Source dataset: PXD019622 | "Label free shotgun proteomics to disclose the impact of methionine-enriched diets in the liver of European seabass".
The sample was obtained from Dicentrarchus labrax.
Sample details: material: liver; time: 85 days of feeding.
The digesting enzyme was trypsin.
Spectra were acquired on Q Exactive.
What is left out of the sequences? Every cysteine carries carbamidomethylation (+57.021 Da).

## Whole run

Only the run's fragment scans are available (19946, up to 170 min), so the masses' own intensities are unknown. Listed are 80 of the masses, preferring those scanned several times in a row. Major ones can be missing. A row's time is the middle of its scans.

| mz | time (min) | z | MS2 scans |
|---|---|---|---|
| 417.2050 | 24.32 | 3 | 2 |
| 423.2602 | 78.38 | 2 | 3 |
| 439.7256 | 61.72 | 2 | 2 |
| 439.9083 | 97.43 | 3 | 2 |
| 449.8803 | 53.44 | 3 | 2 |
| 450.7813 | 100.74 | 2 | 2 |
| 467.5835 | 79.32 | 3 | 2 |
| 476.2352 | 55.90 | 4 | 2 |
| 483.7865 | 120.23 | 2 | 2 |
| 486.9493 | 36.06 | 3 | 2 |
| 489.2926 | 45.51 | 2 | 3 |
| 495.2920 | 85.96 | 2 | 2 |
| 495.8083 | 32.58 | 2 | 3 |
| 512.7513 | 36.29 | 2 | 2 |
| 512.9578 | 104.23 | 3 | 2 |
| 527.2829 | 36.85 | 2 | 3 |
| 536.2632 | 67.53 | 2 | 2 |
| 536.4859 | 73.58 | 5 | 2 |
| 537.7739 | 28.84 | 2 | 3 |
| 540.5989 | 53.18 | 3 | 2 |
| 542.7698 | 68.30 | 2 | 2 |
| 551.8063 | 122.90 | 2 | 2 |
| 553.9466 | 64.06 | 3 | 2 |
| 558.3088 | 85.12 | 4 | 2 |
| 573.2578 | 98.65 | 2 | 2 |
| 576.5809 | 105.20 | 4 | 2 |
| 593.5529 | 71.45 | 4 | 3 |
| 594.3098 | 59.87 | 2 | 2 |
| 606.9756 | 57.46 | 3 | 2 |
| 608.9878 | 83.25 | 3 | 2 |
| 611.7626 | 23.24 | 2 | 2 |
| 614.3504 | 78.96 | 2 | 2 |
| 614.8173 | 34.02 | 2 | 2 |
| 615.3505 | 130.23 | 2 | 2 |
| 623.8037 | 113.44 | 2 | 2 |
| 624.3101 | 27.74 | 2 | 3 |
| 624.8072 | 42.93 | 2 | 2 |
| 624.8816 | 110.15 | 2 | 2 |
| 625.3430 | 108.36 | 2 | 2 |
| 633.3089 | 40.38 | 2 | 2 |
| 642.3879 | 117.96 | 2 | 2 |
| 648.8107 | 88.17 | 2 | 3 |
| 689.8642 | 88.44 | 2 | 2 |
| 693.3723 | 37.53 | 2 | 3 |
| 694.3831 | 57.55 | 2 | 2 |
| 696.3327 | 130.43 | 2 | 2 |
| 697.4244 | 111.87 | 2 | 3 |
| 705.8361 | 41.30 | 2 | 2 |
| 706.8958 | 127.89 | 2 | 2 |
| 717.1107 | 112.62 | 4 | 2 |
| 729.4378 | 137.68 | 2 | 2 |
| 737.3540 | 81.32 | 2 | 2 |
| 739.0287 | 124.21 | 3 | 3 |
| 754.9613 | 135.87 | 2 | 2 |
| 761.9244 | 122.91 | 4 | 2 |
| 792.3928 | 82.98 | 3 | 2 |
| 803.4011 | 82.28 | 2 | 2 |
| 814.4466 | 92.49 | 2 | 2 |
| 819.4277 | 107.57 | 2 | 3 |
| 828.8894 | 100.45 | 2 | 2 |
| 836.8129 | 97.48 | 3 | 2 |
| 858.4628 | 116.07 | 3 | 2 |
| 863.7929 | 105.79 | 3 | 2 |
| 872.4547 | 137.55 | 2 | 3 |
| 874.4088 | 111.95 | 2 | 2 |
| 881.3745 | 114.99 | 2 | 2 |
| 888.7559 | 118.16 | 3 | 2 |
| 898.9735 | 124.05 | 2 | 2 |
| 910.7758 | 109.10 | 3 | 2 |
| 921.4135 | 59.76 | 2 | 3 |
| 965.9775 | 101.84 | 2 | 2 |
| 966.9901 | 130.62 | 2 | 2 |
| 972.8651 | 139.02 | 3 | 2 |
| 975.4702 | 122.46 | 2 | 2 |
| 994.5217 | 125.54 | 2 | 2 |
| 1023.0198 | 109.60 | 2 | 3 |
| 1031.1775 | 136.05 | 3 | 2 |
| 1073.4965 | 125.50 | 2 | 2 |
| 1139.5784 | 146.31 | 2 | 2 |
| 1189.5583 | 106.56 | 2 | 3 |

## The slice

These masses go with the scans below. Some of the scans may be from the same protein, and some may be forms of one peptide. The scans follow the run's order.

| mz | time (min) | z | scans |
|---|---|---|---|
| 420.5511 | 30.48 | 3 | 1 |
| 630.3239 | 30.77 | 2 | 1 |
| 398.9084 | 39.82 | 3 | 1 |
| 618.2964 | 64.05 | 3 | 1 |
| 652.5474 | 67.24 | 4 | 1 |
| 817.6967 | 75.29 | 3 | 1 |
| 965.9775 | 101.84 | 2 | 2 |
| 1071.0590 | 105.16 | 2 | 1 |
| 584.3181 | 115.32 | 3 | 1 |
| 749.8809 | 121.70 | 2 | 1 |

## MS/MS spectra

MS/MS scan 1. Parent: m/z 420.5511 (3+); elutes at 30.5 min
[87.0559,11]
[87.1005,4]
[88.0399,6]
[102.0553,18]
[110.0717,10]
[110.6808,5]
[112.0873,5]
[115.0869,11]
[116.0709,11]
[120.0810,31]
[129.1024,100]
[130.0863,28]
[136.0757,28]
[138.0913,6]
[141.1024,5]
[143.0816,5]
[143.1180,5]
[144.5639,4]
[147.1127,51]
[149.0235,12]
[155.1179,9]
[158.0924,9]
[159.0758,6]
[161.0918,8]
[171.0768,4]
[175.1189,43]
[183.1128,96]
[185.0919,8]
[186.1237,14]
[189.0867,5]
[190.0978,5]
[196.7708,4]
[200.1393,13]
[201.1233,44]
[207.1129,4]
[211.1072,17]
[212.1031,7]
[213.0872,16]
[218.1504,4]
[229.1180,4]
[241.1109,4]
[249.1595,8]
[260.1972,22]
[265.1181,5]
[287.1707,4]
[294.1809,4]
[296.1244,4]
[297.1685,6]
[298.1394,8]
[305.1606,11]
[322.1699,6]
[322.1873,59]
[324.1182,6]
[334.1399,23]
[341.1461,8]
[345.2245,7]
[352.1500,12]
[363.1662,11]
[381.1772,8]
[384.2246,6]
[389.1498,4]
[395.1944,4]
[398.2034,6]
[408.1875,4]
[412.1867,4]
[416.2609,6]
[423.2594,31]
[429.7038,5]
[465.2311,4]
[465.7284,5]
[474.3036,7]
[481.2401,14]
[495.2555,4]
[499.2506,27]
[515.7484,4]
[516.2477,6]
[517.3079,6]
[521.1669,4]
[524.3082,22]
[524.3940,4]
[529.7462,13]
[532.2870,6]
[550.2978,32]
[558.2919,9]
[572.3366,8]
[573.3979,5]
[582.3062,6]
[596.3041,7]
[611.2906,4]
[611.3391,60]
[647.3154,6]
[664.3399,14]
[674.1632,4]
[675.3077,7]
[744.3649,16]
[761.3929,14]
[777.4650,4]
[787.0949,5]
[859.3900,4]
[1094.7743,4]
Rank 1: TGKPDPNEVFR - 99%
Identified fragments:
175.1189  y1
322.1873  y2
550.2978  y4
664.3399  y5
761.3929  y6
159.0758  b2
287.1707  b3
384.2246  b4
499.2506  b5
596.3041  b6
158.0924  y1-17
305.1606  y2-17
532.2870  y4-18
647.3154  y5-17
744.3649  y6-17
859.3900  y7-17
429.7038  y7-18^2+
481.2401  b5-18
341.1461  int PNE
398.2034  int GKPD
87.0559  immonium N
88.0399  immonium D
102.0553  immonium E
112.0873  immonium R-17
120.0810  immonium F

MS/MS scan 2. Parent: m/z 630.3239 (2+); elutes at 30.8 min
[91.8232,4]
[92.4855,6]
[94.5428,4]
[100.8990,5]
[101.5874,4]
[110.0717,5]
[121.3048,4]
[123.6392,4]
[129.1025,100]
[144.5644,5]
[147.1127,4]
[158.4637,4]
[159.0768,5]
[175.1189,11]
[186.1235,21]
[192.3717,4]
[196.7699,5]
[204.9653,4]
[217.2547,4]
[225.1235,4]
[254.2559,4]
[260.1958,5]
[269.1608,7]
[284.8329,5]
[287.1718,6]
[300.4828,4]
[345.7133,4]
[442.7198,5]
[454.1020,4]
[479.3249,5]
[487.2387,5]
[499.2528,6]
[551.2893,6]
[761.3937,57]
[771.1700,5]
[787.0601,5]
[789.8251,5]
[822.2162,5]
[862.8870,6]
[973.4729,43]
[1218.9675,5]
The same neutral mass as scan 1, at another charge and at about the same time. The peaks in common include scan 1's b2, b3, b5, y1 and y6.
Rank 1: TGKPDPNEVFR - 90%
Identified fragments:
175.1189  y1
761.3937  y6
973.4729  y8
487.2387  y8^2+
551.2893  y9^2+
159.0768  b2
287.1718  b3
499.2528  b5
269.1608  b3-18

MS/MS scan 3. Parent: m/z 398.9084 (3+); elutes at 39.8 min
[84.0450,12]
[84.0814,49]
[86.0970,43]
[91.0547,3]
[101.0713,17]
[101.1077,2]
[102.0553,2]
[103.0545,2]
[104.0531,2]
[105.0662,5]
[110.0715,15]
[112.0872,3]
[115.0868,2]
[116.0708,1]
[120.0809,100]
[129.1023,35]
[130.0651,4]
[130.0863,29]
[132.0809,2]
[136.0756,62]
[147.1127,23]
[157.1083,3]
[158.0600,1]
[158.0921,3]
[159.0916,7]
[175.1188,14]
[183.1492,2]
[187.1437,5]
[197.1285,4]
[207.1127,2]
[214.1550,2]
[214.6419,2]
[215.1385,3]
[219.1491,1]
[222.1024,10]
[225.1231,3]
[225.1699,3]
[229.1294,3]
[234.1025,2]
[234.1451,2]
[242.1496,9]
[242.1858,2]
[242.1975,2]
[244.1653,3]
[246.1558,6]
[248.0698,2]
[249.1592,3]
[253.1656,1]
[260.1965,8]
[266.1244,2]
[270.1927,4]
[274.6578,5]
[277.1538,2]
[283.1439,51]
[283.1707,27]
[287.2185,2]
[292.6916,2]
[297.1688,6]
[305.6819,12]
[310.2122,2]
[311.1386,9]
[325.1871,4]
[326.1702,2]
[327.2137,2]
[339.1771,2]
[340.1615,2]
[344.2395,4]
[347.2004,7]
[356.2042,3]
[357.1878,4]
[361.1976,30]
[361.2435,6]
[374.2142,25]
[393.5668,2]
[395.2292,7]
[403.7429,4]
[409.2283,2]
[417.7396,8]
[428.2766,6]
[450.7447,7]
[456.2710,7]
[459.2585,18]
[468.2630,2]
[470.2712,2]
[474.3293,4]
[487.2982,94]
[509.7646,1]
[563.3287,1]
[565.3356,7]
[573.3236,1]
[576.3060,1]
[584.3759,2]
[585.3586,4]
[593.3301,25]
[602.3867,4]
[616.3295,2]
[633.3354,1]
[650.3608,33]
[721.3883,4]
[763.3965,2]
Rank 1: RLWHQLTLK - 99%
Identified fragments:
147.1127  y1
260.1965  y2
361.2435  y3
474.3293  y4
602.3867  y5
270.1927  b2
456.2710  b3
593.3301  b4
297.1688  b4^2+
721.3883  b5
361.1976  b5^2+
417.7396  b6^2+
468.2630  b7^2+
129.1023  y1-18
130.0863  y1-17
242.1858  y2-18
584.3759  y5-18
585.3586  y5-17
292.6916  y5-18^2+
253.1656  b2-17
576.3060  b4-17
409.2283  b6-17^2+
459.2585  b7-18^2+
242.1975  a2
428.2766  a3
565.3356  a4
84.0450  immonium Q-17
84.0814  immonium K-17
86.0970  immonium L/I
101.0713  immonium Q
101.1077  immonium K
110.0715  immonium H
112.0872  immonium R-17
159.0916  immonium W

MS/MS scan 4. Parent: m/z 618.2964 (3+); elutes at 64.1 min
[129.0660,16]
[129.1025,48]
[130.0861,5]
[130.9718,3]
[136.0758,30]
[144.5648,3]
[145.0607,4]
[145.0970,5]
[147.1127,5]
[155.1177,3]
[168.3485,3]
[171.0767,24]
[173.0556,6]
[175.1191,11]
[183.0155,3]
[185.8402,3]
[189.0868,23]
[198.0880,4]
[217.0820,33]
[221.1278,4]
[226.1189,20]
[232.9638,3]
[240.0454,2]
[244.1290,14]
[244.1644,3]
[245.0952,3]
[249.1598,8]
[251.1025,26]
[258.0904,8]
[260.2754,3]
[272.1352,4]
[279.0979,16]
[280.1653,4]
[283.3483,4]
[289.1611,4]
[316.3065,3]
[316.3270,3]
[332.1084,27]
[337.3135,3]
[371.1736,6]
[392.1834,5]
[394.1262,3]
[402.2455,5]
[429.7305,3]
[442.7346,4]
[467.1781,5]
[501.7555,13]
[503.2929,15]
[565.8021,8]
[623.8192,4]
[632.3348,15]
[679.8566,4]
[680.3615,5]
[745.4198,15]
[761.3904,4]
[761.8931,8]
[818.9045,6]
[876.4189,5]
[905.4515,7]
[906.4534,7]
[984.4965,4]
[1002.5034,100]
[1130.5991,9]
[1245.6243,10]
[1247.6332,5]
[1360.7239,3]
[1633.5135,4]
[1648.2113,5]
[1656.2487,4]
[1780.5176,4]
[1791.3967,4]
Rank 1: TDDYLDKPCIETINR - 99%
Identified fragments:
175.1191  y1
289.1611  y2
402.2455  y3
503.2929  y4
632.3348  y5
745.4198  y6
905.4515  y7
1002.5034  y8
501.7555  y8^2+
1130.5991  y9
565.8021  y9^2+
1245.6243  y10
679.8566  y11^2+
761.3904  y12^2+
818.9045  y13^2+
876.4189  y14^2+
217.0820  b2
332.1084  b3
272.1352  y2-17
984.4965  y8-18
189.0868  a2
244.1290  int DK
251.1025  int DY-28
258.0904  int PC
279.0979  int DY
371.1736  int PCI
392.1834  int DYL
394.1262  int DDY
136.0758  immonium Y
680.3615  y11^2+ M+1
906.4534  y7 M+1

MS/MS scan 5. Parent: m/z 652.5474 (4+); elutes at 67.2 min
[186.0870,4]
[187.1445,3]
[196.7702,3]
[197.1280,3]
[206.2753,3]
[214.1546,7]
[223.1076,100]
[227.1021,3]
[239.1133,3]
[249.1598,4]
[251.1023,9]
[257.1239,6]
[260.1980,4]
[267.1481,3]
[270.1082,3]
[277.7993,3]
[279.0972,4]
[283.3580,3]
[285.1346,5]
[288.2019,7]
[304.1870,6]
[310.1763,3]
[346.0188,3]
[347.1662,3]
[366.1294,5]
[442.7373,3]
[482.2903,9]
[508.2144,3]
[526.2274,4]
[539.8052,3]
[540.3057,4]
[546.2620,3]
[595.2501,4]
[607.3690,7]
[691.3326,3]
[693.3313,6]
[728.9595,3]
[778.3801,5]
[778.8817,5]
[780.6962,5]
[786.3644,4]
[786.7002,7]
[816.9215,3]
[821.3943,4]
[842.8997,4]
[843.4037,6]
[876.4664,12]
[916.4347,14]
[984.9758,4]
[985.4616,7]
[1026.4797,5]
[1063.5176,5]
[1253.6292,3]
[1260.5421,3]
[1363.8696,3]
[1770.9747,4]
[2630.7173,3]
Rank 1: SYDATTHFETTCDDIKDIYRR - 90%
Identified fragments:
607.3690  y4
304.1870  y4^2+
482.2903  y7^2+
539.8052  y8^2+
778.3801  y12^2+
842.8997  y13^2+
916.4347  y14^2+
786.3644  y19^3+
251.1023  b2
366.1294  b3
1026.4797  y16-18^2+
223.1076  a2
239.1133  int TH
279.0972  int YD
285.1346  int HF
540.3057  y8^2+ M+1
778.8817  y12^2+ M+1
786.7002  y19^3+ M+1
843.4037  y13^2+ M+1

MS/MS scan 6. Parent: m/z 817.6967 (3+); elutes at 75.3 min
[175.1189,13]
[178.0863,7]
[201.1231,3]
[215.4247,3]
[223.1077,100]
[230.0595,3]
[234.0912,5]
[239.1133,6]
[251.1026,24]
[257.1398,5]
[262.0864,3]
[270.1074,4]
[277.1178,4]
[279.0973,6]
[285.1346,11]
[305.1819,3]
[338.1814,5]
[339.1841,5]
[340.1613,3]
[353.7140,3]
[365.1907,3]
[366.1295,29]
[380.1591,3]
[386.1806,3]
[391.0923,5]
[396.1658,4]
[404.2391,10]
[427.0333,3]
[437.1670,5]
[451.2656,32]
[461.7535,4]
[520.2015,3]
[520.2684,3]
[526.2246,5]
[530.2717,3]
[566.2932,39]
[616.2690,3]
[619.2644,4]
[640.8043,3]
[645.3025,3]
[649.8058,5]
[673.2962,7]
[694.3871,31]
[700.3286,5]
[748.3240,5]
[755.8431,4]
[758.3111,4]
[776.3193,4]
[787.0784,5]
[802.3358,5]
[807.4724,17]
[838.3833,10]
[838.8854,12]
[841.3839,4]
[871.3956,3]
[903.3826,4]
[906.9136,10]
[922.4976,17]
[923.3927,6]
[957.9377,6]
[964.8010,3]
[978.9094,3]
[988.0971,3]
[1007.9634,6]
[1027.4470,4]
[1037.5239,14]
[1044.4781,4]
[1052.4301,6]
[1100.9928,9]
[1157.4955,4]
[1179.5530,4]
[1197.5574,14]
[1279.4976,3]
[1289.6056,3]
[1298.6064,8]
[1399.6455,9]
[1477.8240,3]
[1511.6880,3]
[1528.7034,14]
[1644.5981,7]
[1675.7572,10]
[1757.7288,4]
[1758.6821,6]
Compared with scan 5, the neutral mass is about 156.09 Da lighter. Shared peaks include that scan's b2 and b3. Shifted by that mass, divided by the ion's charge: scan 5's y4 to 451.2656 (y3 here), y7^2+ to 404.2391 (y6^2+ here), y8^2+ to 461.7535 (y7^2+ here), y12^2+ to 700.3286 (y11^2+ here), y14^2+ to 838.3833 (y13^2+ here).
Rank 1: SYDATTHFETTCDDIKDIYR - 99%
Identified fragments:
175.1189  y1
338.1814  y2
451.2656  y3
566.2932  y4
694.3871  y5
807.4724  y6
404.2391  y6^2+
922.4976  y7
461.7535  y7^2+
1037.5239  y8
1197.5574  y9
1298.6064  y10
649.8058  y10^2+
1399.6455  y11
700.3286  y11^2+
1528.7034  y12
1675.7572  y13
838.3833  y13^2+
906.9136  y14^2+
1007.9634  y16^2+
1100.9928  y18^2+
251.1026  b2
366.1295  b3
437.1670  b4
776.3193  b7
923.3927  b8
1052.4301  b9
1644.5981  b14
339.1841  y5-17^2+
1179.5530  y9-18
640.8043  y10-18^2+
755.8431  y12-18^2+
520.2015  b5-18
758.3111  b7-18
223.1077  a2
748.3240  a7
234.0912  int TC-28
239.1133  int TH
257.1398  int HF-28
262.0864  int TC
277.1178  int FE
279.0973  int YD
285.1346  int HF
340.1613  int TTH
386.1806  int THF
391.0923  int CDD
838.8854  y13^2+ M+1

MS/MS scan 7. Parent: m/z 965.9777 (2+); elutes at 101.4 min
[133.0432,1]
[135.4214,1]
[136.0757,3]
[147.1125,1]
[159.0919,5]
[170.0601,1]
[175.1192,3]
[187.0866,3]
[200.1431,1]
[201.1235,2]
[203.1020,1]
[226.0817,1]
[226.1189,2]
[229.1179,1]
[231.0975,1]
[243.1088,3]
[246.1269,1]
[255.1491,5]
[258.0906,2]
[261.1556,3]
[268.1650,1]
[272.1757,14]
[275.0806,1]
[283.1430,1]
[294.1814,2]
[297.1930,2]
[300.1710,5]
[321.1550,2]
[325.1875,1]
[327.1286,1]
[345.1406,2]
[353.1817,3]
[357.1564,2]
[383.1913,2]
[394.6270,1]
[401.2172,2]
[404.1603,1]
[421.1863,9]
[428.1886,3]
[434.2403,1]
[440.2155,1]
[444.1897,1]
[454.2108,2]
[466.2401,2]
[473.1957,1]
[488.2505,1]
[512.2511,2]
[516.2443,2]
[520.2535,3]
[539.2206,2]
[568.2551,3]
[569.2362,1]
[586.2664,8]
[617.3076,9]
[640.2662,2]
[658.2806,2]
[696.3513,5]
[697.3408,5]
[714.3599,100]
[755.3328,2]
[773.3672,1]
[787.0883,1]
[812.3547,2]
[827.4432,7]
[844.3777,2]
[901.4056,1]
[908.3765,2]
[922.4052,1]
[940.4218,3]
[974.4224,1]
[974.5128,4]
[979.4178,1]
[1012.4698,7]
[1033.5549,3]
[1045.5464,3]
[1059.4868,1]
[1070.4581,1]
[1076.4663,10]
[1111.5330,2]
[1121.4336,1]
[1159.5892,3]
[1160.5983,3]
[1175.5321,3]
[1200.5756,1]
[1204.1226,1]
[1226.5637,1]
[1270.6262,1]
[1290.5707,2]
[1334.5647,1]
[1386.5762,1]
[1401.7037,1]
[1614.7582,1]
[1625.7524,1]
Rank 1: WITENQNAFLPPVCNK - 99%
Identified fragments:
147.1125  y1
261.1556  y2
421.1863  y3
520.2535  y4
617.3076  y5
714.3599  y6
827.4432  y7
974.5128  y8
1045.5464  y9
1159.5892  y10
1401.7037  y12
300.1710  b2
401.2172  b3
404.1603  y3-17
1270.6262  y11-17
1614.7582  y14-17
512.2511  b4-18
755.3328  b6-17
940.4218  b8-17
1200.5756  b10-17
272.1757  a2
203.1020  int TE-28
231.0975  int TE
243.1088  int NQ
275.0806  int CN
294.1814  int PPV
327.1286  int TEN-18
345.1406  int TEN
357.1564  int PVC
428.1886  int NQNA
454.2108  int PPVC
473.1957  int TENQ
568.2551  int PPVCN
133.0432  immonium C(cam)
159.0919  immonium W
1160.5983  y10 M+1

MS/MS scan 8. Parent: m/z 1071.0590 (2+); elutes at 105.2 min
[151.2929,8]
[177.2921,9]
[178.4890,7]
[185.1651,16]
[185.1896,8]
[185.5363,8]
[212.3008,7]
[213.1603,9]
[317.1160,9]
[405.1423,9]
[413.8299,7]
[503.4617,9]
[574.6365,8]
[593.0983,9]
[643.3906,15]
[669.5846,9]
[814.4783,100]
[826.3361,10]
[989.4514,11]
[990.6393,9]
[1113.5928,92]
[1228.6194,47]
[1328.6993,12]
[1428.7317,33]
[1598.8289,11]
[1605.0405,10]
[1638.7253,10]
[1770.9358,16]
Rank 1: VLQDSGLTVDPSDPTLNLTR - 90%
Identified fragments:
814.4783  y7
1113.5928  y10
1228.6194  y11
1428.7317  y13
1598.8289  y15
213.1603  b2
185.1651  a2

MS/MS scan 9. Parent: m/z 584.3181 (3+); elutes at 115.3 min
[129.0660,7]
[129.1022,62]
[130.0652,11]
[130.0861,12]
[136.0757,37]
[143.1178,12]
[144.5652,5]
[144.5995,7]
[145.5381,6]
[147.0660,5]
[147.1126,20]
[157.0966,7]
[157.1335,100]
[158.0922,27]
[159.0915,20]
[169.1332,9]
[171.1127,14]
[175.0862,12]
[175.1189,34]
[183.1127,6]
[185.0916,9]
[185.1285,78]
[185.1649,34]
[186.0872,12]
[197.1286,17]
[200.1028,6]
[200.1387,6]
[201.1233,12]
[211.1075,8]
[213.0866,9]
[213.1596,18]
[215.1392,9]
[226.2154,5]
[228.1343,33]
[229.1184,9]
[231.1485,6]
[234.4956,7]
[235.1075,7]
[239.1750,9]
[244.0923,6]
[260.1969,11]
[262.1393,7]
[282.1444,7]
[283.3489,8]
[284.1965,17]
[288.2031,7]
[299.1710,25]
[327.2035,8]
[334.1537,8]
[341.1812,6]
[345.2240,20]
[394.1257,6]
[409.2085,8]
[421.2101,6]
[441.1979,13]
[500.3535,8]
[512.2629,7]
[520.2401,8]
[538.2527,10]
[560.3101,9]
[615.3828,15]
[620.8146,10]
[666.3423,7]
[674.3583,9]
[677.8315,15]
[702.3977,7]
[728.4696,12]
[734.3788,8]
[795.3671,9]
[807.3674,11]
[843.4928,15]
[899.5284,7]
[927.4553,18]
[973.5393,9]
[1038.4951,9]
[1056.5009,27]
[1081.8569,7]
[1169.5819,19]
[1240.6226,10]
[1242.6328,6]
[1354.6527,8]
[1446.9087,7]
Rank 1: ALVLNALENFKEFDK - 99%
Identified fragments:
147.1126  y1
262.1393  y2
409.2085  y3
538.2527  y4
666.3423  y5
927.4553  y7
1056.5009  y8
1169.5819  y9
1240.6226  y10
620.8146  y10^2+
1354.6527  y11
677.8315  y11^2+
734.3788  y12^2+
185.1285  b2
284.1965  b3
129.1022  y1-18
130.0861  y1-17
520.2401  y4-18
1038.4951  y8-18
157.1335  a2
299.1710  int LNA
327.2035  int VLN

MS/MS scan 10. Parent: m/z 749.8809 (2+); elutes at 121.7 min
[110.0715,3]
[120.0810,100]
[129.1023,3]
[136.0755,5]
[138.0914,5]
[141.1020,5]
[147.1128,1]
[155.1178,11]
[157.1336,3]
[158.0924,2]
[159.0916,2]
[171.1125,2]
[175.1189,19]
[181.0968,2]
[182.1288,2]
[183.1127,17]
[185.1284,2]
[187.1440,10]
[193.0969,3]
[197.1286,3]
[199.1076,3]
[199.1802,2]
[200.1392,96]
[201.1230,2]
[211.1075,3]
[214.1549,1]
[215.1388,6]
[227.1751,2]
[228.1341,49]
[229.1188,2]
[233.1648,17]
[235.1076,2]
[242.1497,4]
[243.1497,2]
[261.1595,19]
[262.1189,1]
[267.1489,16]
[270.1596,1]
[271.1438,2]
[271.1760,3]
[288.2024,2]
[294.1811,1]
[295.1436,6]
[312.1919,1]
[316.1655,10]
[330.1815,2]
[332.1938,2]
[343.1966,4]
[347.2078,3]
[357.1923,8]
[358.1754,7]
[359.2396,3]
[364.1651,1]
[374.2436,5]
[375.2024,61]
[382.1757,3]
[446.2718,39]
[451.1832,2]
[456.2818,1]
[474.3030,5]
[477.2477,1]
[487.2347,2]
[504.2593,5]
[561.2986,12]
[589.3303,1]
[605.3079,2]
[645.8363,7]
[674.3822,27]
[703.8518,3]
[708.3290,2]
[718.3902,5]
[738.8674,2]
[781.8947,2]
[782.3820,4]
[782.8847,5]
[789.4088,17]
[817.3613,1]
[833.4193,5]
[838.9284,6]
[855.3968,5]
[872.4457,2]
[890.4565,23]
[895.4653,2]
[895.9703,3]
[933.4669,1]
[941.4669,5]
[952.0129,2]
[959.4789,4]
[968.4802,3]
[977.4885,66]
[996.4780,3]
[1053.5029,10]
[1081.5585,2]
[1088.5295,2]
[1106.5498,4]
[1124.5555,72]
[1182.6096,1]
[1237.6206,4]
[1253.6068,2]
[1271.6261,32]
Rank 1: NLFFSTDIDSAIR - 99%
Identified fragments:
175.1189  y1
288.2024  y2
359.2396  y3
446.2718  y4
561.2986  y5
674.3822  y6
789.4088  y7
890.4565  y8
977.4885  y9
1124.5555  y10
1271.6261  y11
228.1341  b2
375.2024  b3
158.0924  y1-17
271.1760  y2-17
872.4457  y8-18
959.4789  y9-18
1106.5498  y10-18
1253.6068  y11-18
211.1075  b2-17
357.1923  b3-18
358.1754  b3-17
504.2593  b4-18
200.1392  a2
347.2078  a3
157.1336  int AI-28
185.1284  int AI
201.1230  int DI-28
229.1188  int DI
235.1076  int FS
267.1489  int FF-28
295.1436  int FF
364.1651  int FFS-18
382.1757  int FFS
451.1832  int FSTD
120.0810  immonium F
Likely interfering peptide: LFLAGYDLTPTMR (2+), giving b2 261.1595, b3 374.2436, y5 605.3079, y6 718.3902, y7 833.4193, y8 996.4780, y9 1053.5029, y11 1237.6206

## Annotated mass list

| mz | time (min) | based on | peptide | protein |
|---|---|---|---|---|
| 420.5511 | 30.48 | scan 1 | TGKPDPNEVFR | HAAO |
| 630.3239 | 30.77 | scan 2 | TGKPDPNEVFR | HAAO |
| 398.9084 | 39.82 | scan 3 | RLWHQLTLK | psmd13 |
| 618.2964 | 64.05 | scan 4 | TDDYLDKPCIETINR | Rab GDP dissociation inhibitor (A0A8C4NUK5) |
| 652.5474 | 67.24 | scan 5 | SYDATTHFETTCDDIKDIYRR | Rab GDP dissociation inhibitor (A0A8C4NUK5) |
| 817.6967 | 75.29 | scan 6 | SYDATTHFETTCDDIKDIYR | Rab GDP dissociation inhibitor (A0A8C4NUK5) |
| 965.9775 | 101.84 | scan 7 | WITENQNAFLPPVCNK | HAAO |
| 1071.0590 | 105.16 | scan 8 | VLQDSGLTVDPSDPTLNLTR | Cholesterol 7-alpha-monooxygenase (A0A8C4D5J2) |
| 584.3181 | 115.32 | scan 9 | ALVLNALENFKEFDK | Cholesterol 7-alpha-monooxygenase (A0A8C4D5J2) |
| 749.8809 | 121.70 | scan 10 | NLFFSTDIDSAIR | ugdh |

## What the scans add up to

- Scans 1, 2 and 7: 2 peptides of 3-hydroxyanthranilate 3,4-dioxygenase (HAAO, A0A8C4GEC1). These scans cover residues 13-28 and 159-169 of its 287 residues.
- Scans 4, 5 and 6: 3 peptides of Rab GDP dissociation inhibitor (A0A8C4NUK5). These scans cover residues 192-206 and 401-421 of its 446 residues.
- Scans 8 and 9: 2 peptides of Cholesterol 7-alpha-monooxygenase (LOC127369916, A0A8C4D5J2). These scans cover residues 207-221 and 325-344 of its 522 residues.